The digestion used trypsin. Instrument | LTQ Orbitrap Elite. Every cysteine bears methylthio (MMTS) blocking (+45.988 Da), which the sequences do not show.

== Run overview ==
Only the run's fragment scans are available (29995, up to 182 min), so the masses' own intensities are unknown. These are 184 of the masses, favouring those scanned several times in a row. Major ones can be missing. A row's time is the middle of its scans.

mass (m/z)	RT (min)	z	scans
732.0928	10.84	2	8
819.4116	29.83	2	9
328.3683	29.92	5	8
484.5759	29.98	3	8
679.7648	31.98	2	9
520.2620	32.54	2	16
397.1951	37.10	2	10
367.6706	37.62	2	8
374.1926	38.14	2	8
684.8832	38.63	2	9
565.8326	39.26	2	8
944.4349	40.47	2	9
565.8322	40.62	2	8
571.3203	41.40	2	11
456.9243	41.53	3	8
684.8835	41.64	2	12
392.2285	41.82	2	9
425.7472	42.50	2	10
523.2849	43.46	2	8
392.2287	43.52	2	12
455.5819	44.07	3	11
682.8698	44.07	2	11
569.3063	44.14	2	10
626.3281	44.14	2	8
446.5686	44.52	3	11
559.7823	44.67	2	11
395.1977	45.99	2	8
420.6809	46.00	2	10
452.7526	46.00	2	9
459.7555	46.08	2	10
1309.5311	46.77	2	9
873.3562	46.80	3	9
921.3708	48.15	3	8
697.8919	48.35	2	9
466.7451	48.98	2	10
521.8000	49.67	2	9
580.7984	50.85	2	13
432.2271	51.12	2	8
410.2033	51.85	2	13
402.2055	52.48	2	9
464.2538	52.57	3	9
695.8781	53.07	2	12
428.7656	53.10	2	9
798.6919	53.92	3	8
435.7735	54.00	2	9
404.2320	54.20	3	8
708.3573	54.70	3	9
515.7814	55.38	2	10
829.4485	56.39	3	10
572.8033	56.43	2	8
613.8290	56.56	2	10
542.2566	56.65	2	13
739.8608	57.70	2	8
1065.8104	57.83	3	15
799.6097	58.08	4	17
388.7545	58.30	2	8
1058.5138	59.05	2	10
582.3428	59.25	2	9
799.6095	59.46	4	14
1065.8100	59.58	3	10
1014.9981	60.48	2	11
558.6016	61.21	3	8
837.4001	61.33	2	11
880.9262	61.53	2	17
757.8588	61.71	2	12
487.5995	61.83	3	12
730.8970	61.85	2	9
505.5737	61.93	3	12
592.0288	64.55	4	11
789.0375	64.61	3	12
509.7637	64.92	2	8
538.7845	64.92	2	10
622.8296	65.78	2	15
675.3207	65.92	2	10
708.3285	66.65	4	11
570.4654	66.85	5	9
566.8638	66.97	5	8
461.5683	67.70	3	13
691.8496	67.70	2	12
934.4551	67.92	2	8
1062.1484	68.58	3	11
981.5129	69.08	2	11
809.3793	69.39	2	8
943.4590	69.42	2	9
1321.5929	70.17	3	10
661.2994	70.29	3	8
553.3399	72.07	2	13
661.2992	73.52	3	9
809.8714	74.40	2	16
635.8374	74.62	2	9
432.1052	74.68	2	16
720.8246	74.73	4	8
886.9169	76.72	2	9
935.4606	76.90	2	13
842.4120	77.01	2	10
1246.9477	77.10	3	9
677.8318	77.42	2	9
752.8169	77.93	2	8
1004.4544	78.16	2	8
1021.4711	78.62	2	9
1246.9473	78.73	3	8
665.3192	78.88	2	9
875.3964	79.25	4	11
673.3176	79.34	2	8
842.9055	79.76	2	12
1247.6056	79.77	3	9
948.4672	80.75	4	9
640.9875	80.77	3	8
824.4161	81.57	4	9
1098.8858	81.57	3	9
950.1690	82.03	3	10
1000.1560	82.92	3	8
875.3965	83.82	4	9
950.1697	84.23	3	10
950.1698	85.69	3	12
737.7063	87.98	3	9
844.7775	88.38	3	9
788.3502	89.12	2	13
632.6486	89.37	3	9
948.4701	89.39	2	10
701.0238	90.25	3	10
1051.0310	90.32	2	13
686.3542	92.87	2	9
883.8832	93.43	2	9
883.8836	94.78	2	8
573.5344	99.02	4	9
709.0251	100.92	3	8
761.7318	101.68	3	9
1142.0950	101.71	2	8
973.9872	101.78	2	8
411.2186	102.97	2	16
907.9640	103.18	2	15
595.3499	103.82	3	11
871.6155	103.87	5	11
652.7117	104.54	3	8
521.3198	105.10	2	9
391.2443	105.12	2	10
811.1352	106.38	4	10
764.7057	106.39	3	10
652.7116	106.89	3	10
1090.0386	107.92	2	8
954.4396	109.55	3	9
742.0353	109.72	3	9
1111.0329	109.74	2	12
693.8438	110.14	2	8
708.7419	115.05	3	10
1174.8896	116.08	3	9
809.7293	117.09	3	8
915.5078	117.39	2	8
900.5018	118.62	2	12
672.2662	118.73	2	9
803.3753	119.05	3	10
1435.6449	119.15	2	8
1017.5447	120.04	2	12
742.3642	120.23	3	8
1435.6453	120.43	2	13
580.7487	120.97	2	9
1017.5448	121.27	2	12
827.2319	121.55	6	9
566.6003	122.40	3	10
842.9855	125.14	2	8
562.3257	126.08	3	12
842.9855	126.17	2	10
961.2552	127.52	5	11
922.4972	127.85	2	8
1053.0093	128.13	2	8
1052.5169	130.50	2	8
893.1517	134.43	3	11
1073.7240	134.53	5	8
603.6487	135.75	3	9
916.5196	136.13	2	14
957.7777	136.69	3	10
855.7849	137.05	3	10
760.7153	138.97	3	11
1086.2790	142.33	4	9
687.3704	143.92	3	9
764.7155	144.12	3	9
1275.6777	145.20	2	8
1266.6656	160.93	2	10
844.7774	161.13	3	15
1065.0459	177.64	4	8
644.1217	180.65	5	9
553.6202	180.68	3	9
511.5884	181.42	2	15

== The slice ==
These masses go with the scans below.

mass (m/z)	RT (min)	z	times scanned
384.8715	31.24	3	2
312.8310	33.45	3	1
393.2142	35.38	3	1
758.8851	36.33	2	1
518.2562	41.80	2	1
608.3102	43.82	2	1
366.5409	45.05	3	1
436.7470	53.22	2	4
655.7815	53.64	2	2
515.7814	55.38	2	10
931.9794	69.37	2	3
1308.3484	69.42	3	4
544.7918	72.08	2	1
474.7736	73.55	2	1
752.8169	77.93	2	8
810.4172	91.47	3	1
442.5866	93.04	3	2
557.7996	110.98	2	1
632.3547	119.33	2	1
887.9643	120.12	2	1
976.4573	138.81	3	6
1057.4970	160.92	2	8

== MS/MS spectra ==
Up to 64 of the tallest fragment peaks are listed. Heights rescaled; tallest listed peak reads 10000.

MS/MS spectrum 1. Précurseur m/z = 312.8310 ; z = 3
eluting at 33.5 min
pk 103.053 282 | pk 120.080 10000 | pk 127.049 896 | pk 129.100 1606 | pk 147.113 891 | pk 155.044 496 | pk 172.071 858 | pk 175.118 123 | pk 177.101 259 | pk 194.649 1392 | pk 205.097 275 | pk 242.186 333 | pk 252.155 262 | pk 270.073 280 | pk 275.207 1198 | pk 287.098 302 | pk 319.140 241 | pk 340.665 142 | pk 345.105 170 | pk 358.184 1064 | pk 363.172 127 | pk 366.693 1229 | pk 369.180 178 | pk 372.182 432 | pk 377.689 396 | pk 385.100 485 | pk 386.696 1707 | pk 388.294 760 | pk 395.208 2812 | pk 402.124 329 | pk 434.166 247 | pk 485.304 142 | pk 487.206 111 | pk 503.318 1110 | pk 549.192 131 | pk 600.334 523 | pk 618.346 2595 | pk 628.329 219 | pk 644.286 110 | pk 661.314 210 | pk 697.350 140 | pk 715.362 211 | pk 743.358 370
Match: FGNDDLKK (99%)
Ions assigned: [(120.08, "imm F"), (395.21, "y(7)²⁺"), (618.35, "y(5)"), (386.70, "y(7)-NH3²⁺"), (129.10, "y(1)-H2O"), (194.65, "y(3)²⁺"), (366.69, "y(6)²⁺"), (275.21, "y(2)"), (503.32, "y(4)"), (358.18, "y(6)-NH3²⁺"), (147.11, "y(1)"), (172.07, "GN internal"), (388.29, "y(3)"), (600.33, "y(5)-H2O"), (242.19, "LK internal"), (402.12, "GNDD internal"), (287.10, "GND internal"), (205.10, "b(2)"), (177.10, "a(2)"), (434.17, "b(4)"), (319.14, "b(3)"), (715.36, "y(6)-NH3"), (345.11, "NDD internal"), (485.30, "y(4)-H2O"), (549.19, "b(5)")]

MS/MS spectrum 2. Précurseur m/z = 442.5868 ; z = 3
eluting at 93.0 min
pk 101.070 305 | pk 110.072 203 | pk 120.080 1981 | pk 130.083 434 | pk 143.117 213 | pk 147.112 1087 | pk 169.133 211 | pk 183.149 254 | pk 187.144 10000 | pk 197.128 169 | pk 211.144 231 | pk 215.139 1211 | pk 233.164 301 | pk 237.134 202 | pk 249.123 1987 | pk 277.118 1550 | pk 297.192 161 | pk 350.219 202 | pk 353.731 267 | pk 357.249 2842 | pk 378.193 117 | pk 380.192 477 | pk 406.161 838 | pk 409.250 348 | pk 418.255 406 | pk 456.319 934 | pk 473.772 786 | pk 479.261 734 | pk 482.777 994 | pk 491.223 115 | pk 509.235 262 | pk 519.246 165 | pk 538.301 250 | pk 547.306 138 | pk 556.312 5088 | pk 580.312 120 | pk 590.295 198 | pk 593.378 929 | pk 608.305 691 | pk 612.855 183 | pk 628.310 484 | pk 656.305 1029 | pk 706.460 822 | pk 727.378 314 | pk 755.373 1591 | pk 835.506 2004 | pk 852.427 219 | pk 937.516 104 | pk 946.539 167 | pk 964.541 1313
Match: TIFEELHVPIK (99%)
Ions assigned: [(187.14, "a(2)"), (556.31, "y(9)²⁺"), (357.25, "y(3)"), (835.51, "y(7)"), (249.12, "FE-CO internal"), (120.08, "imm F"), (277.12, "FE internal"), (964.54, "y(8)"), (215.14, "b(2)"), (147.11, "y(1)"), (482.78, "y(8)²⁺"), (456.32, "y(4)"), (593.38, "y(5)"), (406.16, "FEE internal"), (706.46, "y(6)"), (473.77, "y(8)-H2O²⁺"), (479.26, "ELHV internal"), (380.19, "ELH internal"), (418.26, "y(7)²⁺"), (409.25, "y(7)-H2O²⁺"), (353.73, "y(6)²⁺"), (509.24, "EELH internal"), (183.15, "PI-CO internal"), (211.14, "PI internal"), (852.43, "b(7)-H2O"), (110.07, "imm H"), (237.13, "HV internal"), (350.22, "LHV internal"), (612.86, "y(10)²⁺"), (197.13, "b(2)-H2O"), (946.54, "y(8)-H2O"), (519.25, "IFEE internal"), (297.19, "y(5)²⁺"), (547.31, "y(9)-H2O²⁺")]

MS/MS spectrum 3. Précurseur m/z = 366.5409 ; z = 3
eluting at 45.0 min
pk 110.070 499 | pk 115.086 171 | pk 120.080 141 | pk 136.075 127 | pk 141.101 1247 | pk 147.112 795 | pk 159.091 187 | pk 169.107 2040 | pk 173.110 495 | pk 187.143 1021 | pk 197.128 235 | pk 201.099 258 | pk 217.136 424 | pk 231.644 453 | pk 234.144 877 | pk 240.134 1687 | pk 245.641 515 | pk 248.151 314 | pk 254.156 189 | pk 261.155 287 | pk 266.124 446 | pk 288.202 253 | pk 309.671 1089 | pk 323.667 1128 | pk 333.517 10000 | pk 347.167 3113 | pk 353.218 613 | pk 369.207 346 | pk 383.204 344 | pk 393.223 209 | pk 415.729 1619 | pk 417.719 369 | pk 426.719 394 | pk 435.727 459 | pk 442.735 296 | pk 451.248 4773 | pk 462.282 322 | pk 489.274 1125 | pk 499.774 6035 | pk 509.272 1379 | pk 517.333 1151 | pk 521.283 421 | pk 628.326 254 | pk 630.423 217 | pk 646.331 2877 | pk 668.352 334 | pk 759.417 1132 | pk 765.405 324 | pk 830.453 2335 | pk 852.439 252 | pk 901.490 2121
Match: VPAAIHQFSK (99%)
Ions assigned: [(333.52, "y(9)³⁺"), (499.77, "y(9)²⁺"), (451.25, "y(8)²⁺"), (646.33, "y(5)"), (830.45, "y(7)"), (901.49, "y(8)"), (240.13, "PAA internal"), (415.73, "y(7)²⁺"), (509.27, "y(4)"), (759.42, "y(6)"), (323.67, "y(5)²⁺"), (234.14, "y(2)"), (147.11, "y(1)"), (353.22, "PAAI internal"), (110.07, "imm H"), (266.12, "HQ internal"), (442.74, "y(8)-NH3²⁺"), (628.33, "y(5)-H2O"), (197.13, "b(2)"), (393.22, "AAIH internal"), (120.08, "imm F")]

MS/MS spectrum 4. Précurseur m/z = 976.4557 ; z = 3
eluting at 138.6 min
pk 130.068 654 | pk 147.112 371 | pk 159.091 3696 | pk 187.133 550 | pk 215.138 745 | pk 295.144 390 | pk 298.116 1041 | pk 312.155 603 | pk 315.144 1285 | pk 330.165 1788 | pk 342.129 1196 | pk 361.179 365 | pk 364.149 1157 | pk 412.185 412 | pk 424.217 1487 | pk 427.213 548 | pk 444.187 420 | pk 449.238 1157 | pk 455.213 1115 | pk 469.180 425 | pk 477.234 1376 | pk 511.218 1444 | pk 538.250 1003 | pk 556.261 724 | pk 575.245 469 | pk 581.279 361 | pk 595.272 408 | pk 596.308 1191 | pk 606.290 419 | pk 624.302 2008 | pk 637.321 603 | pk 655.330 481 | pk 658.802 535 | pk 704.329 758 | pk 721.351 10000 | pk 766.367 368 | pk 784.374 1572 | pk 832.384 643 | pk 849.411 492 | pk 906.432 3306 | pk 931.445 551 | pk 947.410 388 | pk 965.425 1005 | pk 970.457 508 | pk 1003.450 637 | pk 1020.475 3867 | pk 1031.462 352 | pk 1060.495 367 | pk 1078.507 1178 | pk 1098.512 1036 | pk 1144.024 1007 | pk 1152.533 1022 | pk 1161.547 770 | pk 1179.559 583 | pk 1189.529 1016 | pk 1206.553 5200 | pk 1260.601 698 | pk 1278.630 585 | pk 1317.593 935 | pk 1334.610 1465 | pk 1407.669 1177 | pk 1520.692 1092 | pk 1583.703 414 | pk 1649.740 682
Match: no reliable match

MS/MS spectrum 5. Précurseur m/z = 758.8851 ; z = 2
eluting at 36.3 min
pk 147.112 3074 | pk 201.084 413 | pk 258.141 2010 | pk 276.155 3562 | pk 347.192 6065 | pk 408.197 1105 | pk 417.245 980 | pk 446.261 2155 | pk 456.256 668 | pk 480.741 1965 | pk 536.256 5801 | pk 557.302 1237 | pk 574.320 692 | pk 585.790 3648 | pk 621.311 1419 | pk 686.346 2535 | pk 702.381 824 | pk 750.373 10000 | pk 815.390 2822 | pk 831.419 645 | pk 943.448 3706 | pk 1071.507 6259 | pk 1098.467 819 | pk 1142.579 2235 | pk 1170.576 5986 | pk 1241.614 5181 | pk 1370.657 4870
Match: RGELTEEQQVAEK (99%)
Ions assigned: [(750.37, "parent-NH3²⁺"), (1071.51, "b(9)"), (347.19, "y(3)"), (1170.58, "b(10)"), (536.26, "b(9)²⁺"), (1241.61, "b(11)"), (1370.66, "b(12)"), (943.45, "b(8)"), (585.79, "b(10)²⁺"), (276.16, "y(2)"), (147.11, "y(1)"), (815.39, "b(7)"), (686.35, "b(6)"), (1142.58, "a(10)"), (446.26, "y(4)"), (258.14, "y(2)-H2O"), (480.74, "y(8)²⁺"), (621.31, "b(11)²⁺"), (557.30, "b(5)"), (408.20, "b(7)²⁺"), (702.38, "y(6)"), (574.32, "y(5)"), (456.26, "b(4)"), (831.42, "y(7)")]

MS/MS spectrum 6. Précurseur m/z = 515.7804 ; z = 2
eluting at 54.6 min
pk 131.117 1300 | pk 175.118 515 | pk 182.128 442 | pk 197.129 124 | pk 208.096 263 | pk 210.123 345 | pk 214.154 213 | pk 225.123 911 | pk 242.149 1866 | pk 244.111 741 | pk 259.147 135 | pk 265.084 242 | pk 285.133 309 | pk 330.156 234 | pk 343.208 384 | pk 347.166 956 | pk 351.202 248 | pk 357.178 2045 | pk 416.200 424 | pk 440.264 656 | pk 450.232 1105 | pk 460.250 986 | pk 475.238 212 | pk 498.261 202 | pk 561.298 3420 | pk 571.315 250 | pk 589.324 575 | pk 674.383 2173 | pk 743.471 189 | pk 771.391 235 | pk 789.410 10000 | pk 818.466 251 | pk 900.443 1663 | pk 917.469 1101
Match: LQDLTLGDR (50%); LQDITLGDR (50%)
I/L variants: identical fragment masses.
Ions assigned for the first candidate: [(789.41, "y(7)"), (561.30, "y(5)"), (674.38, "y(6)"), (357.18, "b(3)"), (242.15, "b(2)"), (900.44, "y(8)-NH3"), (450.23, "y(8)-H2O²⁺"), (917.47, "y(8)"), (460.25, "y(4)"), (347.17, "y(3)"), (225.12, "b(2)-NH3"), (175.12, "y(1)"), (571.32, "b(5)"), (771.39, "y(7)-H2O"), (214.15, "a(2)")]

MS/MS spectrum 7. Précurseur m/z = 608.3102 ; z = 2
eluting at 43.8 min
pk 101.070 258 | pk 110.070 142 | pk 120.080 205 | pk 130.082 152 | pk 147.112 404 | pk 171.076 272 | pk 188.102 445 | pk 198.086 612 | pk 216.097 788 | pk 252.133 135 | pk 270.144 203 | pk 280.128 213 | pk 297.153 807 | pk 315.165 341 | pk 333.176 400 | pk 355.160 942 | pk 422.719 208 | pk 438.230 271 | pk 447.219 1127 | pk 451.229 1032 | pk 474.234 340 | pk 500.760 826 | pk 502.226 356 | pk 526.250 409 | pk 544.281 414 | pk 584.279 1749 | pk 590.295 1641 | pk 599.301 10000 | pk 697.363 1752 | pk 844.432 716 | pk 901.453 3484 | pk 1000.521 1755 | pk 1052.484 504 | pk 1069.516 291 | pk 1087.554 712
Match: QSVGFLHNGEK (99%)
Ions assigned: [(599.30, "parent-H2O²⁺"), (901.45, "y(8)"), (1000.52, "y(9)"), (697.36, "y(6)"), (584.28, "y(5)"), (447.22, "y(4)"), (451.23, "y(8)²⁺"), (355.16, "b(4)-NH3"), (500.76, "y(9)²⁺"), (297.15, "b(3)-H2O"), (216.10, "b(2)"), (844.43, "y(7)"), (1087.55, "y(10)"), (198.09, "b(2)-H2O"), (1052.48, "b(10)-NH3"), (188.10, "a(2)"), (544.28, "y(10)²⁺"), (526.25, "b(10)-H2O²⁺"), (147.11, "y(1)"), (333.18, "y(3)"), (502.23, "b(5)-NH3"), (315.17, "b(3)"), (1069.52, "b(10)"), (101.07, "a(1)"), (422.72, "y(7)²⁺"), (120.08, "imm F"), (110.07, "imm H")]

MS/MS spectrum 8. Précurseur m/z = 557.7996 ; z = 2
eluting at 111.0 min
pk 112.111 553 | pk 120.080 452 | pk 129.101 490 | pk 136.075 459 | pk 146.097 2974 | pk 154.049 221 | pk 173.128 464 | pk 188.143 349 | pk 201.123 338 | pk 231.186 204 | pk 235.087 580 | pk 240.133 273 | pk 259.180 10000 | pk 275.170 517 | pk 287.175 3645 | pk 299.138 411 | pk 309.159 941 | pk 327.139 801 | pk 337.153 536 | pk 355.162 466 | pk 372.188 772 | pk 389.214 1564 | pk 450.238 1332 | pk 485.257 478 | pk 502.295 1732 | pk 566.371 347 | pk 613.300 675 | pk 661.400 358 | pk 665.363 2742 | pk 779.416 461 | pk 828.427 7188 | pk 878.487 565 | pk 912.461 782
Match: (+26.02)-LFYYLNQK (85%)
Ions assigned: [(259.18, "a(2)"), (828.43, "y(6)"), (287.18, "b(2)"), (665.36, "y(5)"), (502.30, "y(4)"), (389.21, "y(3)"), (450.24, "b(3)"), (372.19, "y(3)-NH3"), (613.30, "b(4)"), (112.11, "a(1)"), (275.17, "y(2)"), (129.10, "y(1)-H2O"), (136.08, "imm Y"), (120.08, "imm F")]

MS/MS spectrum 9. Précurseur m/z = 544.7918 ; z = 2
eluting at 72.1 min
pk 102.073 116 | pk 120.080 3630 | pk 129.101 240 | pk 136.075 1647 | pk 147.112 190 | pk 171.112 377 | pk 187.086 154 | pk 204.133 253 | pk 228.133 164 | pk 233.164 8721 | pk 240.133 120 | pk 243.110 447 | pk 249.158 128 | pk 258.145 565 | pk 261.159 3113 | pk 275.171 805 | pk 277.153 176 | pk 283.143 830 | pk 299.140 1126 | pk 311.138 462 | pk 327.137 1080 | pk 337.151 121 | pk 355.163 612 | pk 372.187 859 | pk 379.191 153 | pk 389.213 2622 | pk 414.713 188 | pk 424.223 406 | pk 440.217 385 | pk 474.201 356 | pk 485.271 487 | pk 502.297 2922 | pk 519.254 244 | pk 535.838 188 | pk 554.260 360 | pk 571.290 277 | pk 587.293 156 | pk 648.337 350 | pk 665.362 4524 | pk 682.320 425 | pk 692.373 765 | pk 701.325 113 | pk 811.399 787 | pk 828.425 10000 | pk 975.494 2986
Compared with scan 8, the neutral mass is about 26.02 Da lighter. The peaks in common include scan 8's y(2), y(3), y(4), y(5) and y(6). Shifted by that mass: that scan's b(2) to 261.16, b(3) to 424.22, b(4) to 587.29.
Match: LFYYLNQK (99%)
Ions assigned: [(828.43, "y(6)"), (233.16, "a(2)"), (665.36, "y(5)"), (120.08, "imm F"), (261.16, "b(2)"), (975.49, "y(7)"), (502.30, "y(4)"), (389.21, "y(3)"), (136.08, "imm Y"), (372.19, "y(3)-NH3"), (283.14, "FY-CO internal"), (275.17, "y(2)"), (811.40, "y(6)-NH3"), (258.15, "y(2)-NH3"), (485.27, "y(4)-NH3"), (311.14, "FY internal"), (243.11, "NQ internal"), (424.22, "b(3)"), (440.22, "YYL internal"), (554.26, "YYLN internal"), (474.20, "FYY internal"), (648.34, "y(5)-NH3"), (519.25, "YLNQ internal"), (129.10, "y(1)-H2O"), (147.11, "y(1)"), (414.71, "y(6)²⁺"), (277.15, "YL internal"), (228.13, "LN internal"), (587.29, "b(4)"), (249.16, "YL-CO internal")]

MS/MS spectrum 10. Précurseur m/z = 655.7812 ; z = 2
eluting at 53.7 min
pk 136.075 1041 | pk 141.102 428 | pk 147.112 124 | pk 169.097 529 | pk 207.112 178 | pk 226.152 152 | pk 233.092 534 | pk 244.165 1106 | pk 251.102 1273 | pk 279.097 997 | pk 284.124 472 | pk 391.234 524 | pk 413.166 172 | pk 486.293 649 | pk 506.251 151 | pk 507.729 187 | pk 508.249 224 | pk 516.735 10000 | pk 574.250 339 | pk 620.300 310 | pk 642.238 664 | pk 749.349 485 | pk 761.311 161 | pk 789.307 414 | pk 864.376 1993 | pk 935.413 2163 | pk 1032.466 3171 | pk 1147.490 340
Match: YDPADENDFPK (99%)
Ions assigned: [(516.74, "y(9)²⁺"), (1032.47, "y(9)"), (935.41, "y(8)"), (864.38, "y(7)"), (251.10, "a(2)"), (244.17, "y(2)"), (136.08, "imm Y"), (279.10, "b(2)"), (642.24, "PADEND internal"), (169.10, "PA internal"), (391.23, "y(3)"), (749.35, "y(6)"), (284.12, "DPA internal"), (141.10, "PA-CO internal"), (1147.49, "y(10)"), (574.25, "y(10)²⁺"), (620.30, "y(5)"), (507.73, "y(9)-H2O²⁺"), (413.17, "PADE internal"), (147.11, "y(1)")]

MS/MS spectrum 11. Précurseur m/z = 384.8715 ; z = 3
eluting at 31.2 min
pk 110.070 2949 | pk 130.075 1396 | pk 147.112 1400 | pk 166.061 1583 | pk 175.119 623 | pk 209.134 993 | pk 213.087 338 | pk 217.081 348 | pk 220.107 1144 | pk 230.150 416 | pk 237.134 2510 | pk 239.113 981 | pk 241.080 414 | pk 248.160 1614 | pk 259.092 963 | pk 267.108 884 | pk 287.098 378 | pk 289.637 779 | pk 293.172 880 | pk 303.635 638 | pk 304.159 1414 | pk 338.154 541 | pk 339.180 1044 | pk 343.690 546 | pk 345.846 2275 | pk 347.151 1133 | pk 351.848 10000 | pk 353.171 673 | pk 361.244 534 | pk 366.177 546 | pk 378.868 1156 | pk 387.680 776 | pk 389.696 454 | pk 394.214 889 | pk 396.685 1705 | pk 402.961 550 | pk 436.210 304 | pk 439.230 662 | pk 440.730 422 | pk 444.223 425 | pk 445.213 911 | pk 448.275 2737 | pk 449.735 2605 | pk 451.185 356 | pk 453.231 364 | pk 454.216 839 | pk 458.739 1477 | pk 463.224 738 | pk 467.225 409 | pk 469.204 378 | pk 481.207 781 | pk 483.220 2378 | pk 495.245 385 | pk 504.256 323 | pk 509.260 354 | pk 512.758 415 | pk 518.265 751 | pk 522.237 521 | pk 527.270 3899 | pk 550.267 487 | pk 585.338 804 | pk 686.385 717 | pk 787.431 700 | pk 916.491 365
Match: VHETTHSLTK (99%)
Ions assigned: [(351.85, "y(9)³⁺"), (527.27, "y(9)²⁺"), (110.07, "imm H"), (448.28, "y(4)"), (449.74, "y(8)-H2O²⁺"), (237.13, "b(2)"), (396.69, "b(7)²⁺"), (248.16, "y(2)"), (458.74, "y(8)²⁺"), (147.11, "y(1)"), (378.87, "parent-H2O³⁺"), (239.11, "TH internal"), (394.21, "y(7)²⁺"), (267.11, "HE internal"), (293.17, "y(5)²⁺"), (585.34, "y(5)"), (387.68, "b(7)-H2O²⁺"), (518.27, "y(9)-H2O²⁺"), (686.39, "y(6)"), (787.43, "y(7)"), (353.17, "b(6)²⁺"), (439.23, "a(4)"), (343.69, "y(6)²⁺"), (366.18, "b(3)"), (361.24, "y(3)"), (550.27, "b(5)-H2O"), (444.22, "b(8)-H2O²⁺"), (230.15, "y(2)-H2O"), (467.23, "b(4)"), (469.20, "HETT internal"), (453.23, "b(8)²⁺")]

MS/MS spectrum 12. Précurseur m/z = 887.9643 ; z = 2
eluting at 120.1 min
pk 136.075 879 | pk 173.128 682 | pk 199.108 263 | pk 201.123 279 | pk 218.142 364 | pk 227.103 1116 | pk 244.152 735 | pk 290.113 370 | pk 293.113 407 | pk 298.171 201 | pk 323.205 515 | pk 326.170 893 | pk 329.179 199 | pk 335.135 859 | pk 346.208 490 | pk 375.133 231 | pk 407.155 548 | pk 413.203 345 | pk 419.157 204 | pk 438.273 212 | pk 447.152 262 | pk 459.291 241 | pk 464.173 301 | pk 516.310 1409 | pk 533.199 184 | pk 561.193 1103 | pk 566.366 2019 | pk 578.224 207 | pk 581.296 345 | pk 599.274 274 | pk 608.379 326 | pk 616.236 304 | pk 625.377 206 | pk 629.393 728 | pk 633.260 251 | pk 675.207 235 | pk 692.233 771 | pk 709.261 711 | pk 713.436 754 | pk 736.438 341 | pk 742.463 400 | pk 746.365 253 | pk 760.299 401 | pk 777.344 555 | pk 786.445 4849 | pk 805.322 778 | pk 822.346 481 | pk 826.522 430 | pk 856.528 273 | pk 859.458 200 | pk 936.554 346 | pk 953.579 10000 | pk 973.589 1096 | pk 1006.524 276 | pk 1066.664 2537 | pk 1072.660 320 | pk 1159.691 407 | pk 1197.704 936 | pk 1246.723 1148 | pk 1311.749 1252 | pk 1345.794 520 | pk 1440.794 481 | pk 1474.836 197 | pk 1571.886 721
Match: GNYENMLPNLLGLQAK (50%); GNYENMLPNLLGIQAK (50%)
I/L variants: identical fragment masses.
Ions assigned for the first candidate: [(953.58, "y(9)"), (1066.66, "y(10)"), (516.31, "y(5)"), (1311.75, "y(12)"), (561.19, "b(5)-NH3"), (1197.70, "y(11)"), (136.08, "imm Y"), (335.14, "b(3)"), (805.32, "b(7)-NH3"), (692.23, "b(6)-NH3"), (629.39, "y(6)"), (709.26, "b(6)"), (407.16, "NYE internal"), (346.21, "y(3)"), (822.35, "b(7)"), (1440.79, "y(13)"), (293.11, "YE internal"), (936.55, "y(9)-NH3"), (608.38, "PNLLGL internal"), (464.17, "b(4)"), (201.12, "y(2)-NH3"), (856.53, "y(8)"), (447.15, "b(4)-NH3"), (459.29, "y(4)"), (375.13, "ENM internal"), (438.27, "LPNL internal"), (578.22, "b(5)"), (859.46, "y(15)²⁺"), (329.18, "y(3)-NH3")]

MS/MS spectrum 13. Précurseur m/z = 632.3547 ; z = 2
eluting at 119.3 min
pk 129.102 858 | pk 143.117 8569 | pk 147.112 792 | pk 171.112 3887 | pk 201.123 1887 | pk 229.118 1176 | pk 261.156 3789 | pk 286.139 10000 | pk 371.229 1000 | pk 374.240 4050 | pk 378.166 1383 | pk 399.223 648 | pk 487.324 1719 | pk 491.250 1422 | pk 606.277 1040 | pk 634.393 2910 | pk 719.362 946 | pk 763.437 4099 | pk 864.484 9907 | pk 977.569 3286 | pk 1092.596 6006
Match: GLDLTEFILNK with an M+1 precursor (99%)
Ions assigned: [(286.14, "b(3)"), (864.48, "y(7)"), (143.12, "a(2)"), (1092.60, "y(9)"), (763.44, "y(6)"), (374.24, "y(3)"), (171.11, "b(2)"), (261.16, "y(2)"), (977.57, "y(8)"), (634.39, "y(5)"), (201.12, "LD-CO internal"), (487.32, "y(4)"), (491.25, "LTEF internal"), (378.17, "TEF internal"), (229.12, "LD internal"), (371.23, "a(4)"), (129.10, "y(1)-H2O"), (147.11, "y(1)"), (399.22, "b(4)")]

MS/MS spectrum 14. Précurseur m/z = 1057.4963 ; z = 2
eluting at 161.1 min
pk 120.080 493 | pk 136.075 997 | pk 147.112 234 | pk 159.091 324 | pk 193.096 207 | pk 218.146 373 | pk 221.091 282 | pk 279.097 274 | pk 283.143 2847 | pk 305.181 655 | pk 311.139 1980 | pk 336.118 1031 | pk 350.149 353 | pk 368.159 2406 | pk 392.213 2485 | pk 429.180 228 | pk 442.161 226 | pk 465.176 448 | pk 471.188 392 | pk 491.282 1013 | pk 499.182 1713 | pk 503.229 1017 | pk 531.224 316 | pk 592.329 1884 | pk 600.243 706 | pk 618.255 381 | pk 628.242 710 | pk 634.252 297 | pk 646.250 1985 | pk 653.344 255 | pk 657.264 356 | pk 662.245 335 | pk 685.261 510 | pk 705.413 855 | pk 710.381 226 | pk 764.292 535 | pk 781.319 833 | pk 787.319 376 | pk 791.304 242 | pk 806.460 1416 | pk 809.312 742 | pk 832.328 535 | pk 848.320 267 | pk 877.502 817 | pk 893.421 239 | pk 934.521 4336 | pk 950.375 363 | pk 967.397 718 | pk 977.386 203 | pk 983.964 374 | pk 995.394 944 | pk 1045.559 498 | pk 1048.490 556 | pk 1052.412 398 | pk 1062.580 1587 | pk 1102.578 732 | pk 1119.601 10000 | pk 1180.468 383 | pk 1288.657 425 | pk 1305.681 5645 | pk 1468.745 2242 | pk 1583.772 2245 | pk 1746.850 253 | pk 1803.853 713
Match: no peptide assigned

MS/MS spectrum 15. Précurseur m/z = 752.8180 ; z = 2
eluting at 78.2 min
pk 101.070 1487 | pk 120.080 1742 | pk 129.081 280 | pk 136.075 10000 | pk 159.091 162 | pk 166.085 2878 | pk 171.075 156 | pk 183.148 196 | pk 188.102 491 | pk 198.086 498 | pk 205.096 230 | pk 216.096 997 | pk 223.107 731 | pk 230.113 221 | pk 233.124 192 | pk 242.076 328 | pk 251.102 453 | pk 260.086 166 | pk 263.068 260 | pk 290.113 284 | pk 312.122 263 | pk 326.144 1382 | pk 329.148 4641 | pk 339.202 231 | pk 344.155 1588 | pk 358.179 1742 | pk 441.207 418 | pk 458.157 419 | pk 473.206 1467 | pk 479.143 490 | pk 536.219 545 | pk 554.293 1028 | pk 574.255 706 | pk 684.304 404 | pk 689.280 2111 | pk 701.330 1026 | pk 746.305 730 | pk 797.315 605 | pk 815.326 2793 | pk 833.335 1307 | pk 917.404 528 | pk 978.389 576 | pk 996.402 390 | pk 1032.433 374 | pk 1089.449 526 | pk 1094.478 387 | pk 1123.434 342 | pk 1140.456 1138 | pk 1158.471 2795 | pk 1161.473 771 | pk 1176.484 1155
Match: NTQPIM(+15.99)DTDGSYF (99%)
Ions assigned: [(136.08, "imm Y"), (329.15, "y(2)"), (166.09, "y(1)"), (1158.47, "b(11)-H2O"), (689.28, "y(6)"), (120.08, "imm F"), (358.18, "PIM(+15.99) internal"), (344.16, "b(3)"), (101.07, "imm Q"), (473.21, "y(4)"), (326.14, "b(3)-H2O"), (1176.48, "b(11)"), (554.29, "b(5)"), (701.33, "b(6)"), (216.10, "b(2)"), (1161.47, "y(10)"), (223.11, "SY-CO internal"), (574.26, "PIM(+15.99)DT internal"), (917.40, "b(8)"), (1089.45, "b(10)"), (198.09, "b(2)-H2O"), (188.10, "a(2)"), (479.14, "M(+15.99)DTD internal"), (251.10, "SY internal"), (441.21, "b(4)"), (684.30, "b(6)-NH3"), (1032.43, "b(9)"), (242.08, "DGS-H2O internal"), (263.07, "M(+15.99)D internal"), (339.20, "QPI internal"), (230.11, "TQ internal"), (260.09, "DGS internal")]

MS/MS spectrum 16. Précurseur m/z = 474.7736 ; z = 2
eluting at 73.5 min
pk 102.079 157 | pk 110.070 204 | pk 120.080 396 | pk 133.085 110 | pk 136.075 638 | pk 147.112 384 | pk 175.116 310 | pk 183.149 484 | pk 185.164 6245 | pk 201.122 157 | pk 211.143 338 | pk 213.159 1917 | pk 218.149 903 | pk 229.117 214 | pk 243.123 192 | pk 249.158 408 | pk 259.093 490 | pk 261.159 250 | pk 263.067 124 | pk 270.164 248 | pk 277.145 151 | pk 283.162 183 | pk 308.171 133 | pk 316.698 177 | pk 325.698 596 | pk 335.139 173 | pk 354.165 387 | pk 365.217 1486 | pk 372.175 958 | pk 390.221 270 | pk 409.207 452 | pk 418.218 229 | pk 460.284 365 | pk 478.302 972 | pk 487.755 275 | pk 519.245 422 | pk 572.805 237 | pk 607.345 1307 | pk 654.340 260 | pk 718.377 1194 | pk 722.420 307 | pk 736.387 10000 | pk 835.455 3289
Match: LVEELFAK (98%)
Ions assigned: [(736.39, "y(6)"), (185.16, "a(2)"), (835.46, "y(7)"), (213.16, "b(2)"), (365.22, "y(3)"), (607.35, "y(5)"), (718.38, "y(6)-H2O"), (478.30, "y(4)"), (372.18, "EEL internal"), (218.15, "y(2)"), (259.09, "EE internal"), (519.25, "EELF internal"), (120.08, "imm F"), (354.17, "EEL-H2O internal"), (147.11, "y(1)"), (261.16, "LF internal"), (229.12, "VE internal"), (201.12, "y(2)-NH3")]

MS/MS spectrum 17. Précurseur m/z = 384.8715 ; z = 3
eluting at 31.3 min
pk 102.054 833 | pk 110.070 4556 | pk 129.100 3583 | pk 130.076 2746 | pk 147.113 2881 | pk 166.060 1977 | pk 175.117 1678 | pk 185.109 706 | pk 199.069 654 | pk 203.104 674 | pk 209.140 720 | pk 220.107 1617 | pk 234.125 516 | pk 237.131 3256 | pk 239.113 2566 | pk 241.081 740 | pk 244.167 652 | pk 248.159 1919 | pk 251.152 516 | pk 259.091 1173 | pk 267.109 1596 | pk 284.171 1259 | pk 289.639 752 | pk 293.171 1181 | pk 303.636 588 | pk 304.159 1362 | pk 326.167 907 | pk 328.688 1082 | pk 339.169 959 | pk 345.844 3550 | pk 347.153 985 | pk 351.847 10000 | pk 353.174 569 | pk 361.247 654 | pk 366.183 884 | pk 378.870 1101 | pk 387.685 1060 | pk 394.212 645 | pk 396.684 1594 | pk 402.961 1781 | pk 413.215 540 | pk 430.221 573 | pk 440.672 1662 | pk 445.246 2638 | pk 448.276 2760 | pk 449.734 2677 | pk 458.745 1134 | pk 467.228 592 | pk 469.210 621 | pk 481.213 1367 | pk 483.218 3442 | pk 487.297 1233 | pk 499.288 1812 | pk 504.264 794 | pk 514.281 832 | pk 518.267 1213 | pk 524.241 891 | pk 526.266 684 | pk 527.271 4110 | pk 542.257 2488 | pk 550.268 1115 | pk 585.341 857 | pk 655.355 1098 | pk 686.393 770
The same precursor as scan 11 and at about the same time. Recurring here: that scan's y(4), y(5), y(5)²⁺, y(6), y(7)²⁺, y(8)²⁺, y(9)²⁺ and y(9)³⁺.
Match: VHETTHSLTK (99%)
Ions assigned: [(351.85, "y(9)³⁺"), (110.07, "imm H"), (527.27, "y(9)²⁺"), (237.13, "b(2)"), (147.11, "y(1)"), (448.28, "y(4)"), (449.73, "y(8)-H2O²⁺"), (248.16, "y(2)"), (396.68, "b(7)²⁺"), (284.17, "y(5)-H2O²⁺"), (518.27, "y(9)-H2O²⁺"), (293.17, "y(5)²⁺"), (458.75, "y(8)²⁺"), (550.27, "b(5)-H2O"), (378.87, "parent-H2O³⁺"), (387.69, "b(7)-H2O²⁺"), (366.18, "b(3)"), (585.34, "y(5)"), (102.05, "imm E"), (686.39, "y(6)"), (209.14, "a(2)"), (361.25, "y(3)"), (394.21, "y(7)²⁺"), (467.23, "b(4)"), (353.17, "b(6)²⁺")]

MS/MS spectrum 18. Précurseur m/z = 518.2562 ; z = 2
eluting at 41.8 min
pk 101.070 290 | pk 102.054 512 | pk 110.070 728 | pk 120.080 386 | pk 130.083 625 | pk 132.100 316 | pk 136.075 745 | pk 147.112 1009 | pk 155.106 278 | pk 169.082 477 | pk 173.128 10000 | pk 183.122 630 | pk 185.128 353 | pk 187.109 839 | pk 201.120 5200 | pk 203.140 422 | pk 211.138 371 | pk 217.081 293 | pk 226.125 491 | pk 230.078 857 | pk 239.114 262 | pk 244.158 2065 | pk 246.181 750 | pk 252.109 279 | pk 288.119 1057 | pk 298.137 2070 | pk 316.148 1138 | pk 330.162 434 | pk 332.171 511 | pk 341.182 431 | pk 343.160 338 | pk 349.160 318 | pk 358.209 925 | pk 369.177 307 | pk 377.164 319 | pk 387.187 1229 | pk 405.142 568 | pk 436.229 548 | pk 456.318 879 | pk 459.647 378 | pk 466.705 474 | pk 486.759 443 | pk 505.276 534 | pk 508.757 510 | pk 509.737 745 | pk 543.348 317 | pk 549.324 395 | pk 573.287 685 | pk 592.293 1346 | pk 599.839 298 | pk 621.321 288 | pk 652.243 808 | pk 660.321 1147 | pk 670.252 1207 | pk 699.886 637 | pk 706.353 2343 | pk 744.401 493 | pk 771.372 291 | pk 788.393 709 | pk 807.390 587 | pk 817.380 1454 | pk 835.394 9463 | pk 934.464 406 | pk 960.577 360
Match: TVENSFNPK (90%)
Ions assigned: [(173.13, "a(2)"), (835.39, "y(7)"), (201.12, "b(2)"), (706.35, "y(6)"), (817.38, "y(7)-H2O"), (147.11, "y(1)"), (358.21, "y(3)"), (509.74, "parent-NH3²⁺"), (505.28, "y(4)"), (102.05, "imm E"), (330.16, "b(3)"), (341.18, "y(3)-NH3"), (934.46, "y(8)"), (120.08, "imm F"), (343.16, "VEN internal")]

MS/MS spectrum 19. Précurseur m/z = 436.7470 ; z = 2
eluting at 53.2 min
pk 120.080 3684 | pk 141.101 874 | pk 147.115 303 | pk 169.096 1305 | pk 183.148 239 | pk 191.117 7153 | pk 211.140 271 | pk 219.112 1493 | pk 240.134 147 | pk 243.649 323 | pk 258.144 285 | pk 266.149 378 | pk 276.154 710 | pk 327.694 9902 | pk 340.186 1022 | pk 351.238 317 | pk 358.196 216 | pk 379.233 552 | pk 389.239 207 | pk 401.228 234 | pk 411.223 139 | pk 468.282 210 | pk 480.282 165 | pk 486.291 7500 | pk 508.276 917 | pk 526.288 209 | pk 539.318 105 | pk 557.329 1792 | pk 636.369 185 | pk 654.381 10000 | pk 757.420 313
Match: AFPAPIEK (99%)
Ions assigned: [(654.38, "y(6)"), (327.69, "y(6)²⁺"), (486.29, "y(4)"), (191.12, "a(2)"), (120.08, "imm F"), (557.33, "y(5)"), (219.11, "b(2)"), (169.10, "PA internal"), (340.19, "PIE internal"), (508.28, "PAPIE internal"), (141.10, "PA-CO internal"), (276.15, "y(2)"), (379.23, "PAPI internal"), (266.15, "PAP internal"), (243.65, "y(4)²⁺"), (147.12, "y(1)"), (258.14, "y(2)-H2O"), (401.23, "y(7)²⁺"), (468.28, "y(4)-H2O"), (389.24, "y(3)"), (636.37, "y(6)-H2O"), (411.22, "APIE internal"), (539.32, "y(5)-H2O")]

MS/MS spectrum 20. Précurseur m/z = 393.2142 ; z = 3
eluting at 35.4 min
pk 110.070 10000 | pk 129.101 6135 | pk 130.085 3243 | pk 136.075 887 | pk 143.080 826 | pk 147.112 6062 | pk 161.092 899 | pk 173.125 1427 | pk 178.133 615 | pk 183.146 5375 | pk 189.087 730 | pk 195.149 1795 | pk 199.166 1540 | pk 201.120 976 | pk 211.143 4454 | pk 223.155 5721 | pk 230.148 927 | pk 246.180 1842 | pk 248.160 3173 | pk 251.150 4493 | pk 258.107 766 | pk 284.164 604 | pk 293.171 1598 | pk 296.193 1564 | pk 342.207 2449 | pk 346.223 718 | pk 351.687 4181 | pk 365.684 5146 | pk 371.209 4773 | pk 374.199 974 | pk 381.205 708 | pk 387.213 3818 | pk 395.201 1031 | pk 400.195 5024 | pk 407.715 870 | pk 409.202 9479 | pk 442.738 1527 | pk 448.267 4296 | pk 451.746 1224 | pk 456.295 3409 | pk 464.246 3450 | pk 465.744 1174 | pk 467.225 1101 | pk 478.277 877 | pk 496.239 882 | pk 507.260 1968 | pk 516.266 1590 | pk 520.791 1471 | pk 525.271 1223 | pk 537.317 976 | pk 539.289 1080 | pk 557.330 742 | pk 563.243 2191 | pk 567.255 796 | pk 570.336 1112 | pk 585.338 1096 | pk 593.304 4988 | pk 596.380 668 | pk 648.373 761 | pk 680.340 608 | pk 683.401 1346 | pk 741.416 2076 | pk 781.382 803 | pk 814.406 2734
Match: HIINDHSITK (99%)
Ions assigned: [(110.07, "imm H"), (409.20, "b(7)²⁺"), (129.10, "y(1)-H2O"), (147.11, "y(1)"), (223.16, "a(2)"), (365.68, "b(6)²⁺"), (400.20, "b(7)-H2O²⁺"), (593.30, "b(5)"), (251.15, "b(2)"), (387.21, "parent-H2O³⁺"), (464.25, "y(8)²⁺"), (130.09, "y(1)-NH3"), (248.16, "y(2)"), (814.41, "y(7)"), (507.26, "b(9)-H2O²⁺"), (293.17, "y(5)²⁺"), (516.27, "b(9)²⁺"), (520.79, "y(9)²⁺"), (465.74, "b(8)²⁺"), (585.34, "y(5)"), (230.15, "y(2)-H2O"), (478.28, "b(4)"), (346.22, "b(3)-H2O"), (284.16, "y(5)-H2O²⁺")]

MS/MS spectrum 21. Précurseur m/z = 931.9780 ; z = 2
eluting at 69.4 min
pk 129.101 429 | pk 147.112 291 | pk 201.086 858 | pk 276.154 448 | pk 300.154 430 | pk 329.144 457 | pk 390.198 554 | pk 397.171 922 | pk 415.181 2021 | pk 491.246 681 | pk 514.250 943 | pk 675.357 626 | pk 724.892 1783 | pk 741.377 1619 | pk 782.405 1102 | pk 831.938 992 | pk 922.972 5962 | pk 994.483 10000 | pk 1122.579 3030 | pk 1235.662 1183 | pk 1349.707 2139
Match: EAVDVNLKPASTFTNEK (99%)
Ions assigned: [(994.48, "y(9)"), (922.97, "parent-H2O²⁺"), (1122.58, "y(10)"), (1349.71, "y(12)"), (415.18, "b(4)"), (724.89, "y(13)²⁺"), (741.38, "b(7)"), (1235.66, "y(11)"), (782.41, "y(14)²⁺"), (831.94, "y(15)²⁺"), (514.25, "b(5)"), (397.17, "b(4)-H2O"), (201.09, "b(2)"), (491.25, "y(4)"), (675.36, "y(12)²⁺"), (390.20, "y(3)"), (329.14, "DVN internal"), (276.15, "y(2)"), (300.15, "b(3)"), (129.10, "y(1)-H2O"), (147.11, "y(1)")]

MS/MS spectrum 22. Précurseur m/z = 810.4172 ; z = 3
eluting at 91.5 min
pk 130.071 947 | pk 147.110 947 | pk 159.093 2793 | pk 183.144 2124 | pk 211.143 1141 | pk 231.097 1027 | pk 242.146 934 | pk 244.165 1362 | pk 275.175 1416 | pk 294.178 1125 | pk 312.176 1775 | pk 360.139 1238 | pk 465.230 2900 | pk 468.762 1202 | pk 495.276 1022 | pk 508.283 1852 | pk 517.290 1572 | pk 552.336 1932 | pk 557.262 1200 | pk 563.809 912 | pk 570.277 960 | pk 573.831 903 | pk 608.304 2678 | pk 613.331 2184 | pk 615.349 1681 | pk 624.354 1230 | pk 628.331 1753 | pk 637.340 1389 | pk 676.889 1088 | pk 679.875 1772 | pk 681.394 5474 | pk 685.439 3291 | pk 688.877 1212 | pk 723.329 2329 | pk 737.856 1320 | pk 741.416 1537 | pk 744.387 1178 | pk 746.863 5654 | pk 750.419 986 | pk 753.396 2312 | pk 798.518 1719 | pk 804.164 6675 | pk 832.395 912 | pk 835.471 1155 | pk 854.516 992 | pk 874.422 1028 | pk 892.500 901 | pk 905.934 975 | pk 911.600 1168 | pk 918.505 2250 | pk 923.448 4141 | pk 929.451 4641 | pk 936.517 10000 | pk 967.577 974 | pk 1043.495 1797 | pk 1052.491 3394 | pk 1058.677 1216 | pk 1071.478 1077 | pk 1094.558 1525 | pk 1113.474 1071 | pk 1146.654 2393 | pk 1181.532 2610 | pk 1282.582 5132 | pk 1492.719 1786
Match: RQIFKEWGVEINPGSMDVPAR (60%)
Ions assigned: [(929.45, "y(9)"), (465.23, "y(9)²⁺"), (159.09, "imm W"), (1043.50, "y(10)"), (628.33, "b(10)-H2O²⁺"), (637.34, "b(10)²⁺"), (570.28, "y(11)-NH3²⁺"), (832.40, "y(8)"), (563.81, "b(9)-H2O²⁺")]

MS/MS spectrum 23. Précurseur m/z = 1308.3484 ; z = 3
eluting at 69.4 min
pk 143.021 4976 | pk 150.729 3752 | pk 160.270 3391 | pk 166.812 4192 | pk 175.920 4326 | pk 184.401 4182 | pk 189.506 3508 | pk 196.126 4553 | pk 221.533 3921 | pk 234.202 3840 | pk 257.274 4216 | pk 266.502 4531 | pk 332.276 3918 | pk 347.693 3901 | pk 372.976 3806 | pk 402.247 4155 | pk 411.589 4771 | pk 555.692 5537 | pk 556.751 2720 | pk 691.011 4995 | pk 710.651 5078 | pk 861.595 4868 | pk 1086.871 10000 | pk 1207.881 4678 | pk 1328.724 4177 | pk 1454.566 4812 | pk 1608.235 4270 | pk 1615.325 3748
Match: no reliable match

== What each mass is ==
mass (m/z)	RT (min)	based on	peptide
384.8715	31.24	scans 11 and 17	VHETTHSLTK
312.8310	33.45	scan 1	FGNDDLKK
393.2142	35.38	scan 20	HIINDHSITK
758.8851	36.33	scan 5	RGELTEEQQVAEK
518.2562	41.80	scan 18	TVENSFNPK
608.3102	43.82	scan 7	QSVGFLHNGEK
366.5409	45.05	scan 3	VPAAIHQFSK
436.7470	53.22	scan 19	AFPAPIEK
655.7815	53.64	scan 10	YDPADENDFPK
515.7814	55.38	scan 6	LQDLTLGDR (I or L uncertain)
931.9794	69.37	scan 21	EAVDVNLKPASTFTNEK
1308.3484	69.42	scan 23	unknown
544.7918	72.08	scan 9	LFYYLNQK
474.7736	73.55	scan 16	LVEELFAK
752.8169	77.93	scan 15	NTQPIM(+15.99)DTDGSYF
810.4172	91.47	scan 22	RQIFKEWGVEINPGSMDVPAR (uncertain)
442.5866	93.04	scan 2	TIFEELHVPIK
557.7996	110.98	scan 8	(+26.02)-LFYYLNQK
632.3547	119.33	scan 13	GLDLTEFILNK with an M+1 precursor
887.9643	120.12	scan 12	GNYENMLPNLLGLQAK (I or L uncertain)
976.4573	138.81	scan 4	unknown
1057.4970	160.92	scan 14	unknown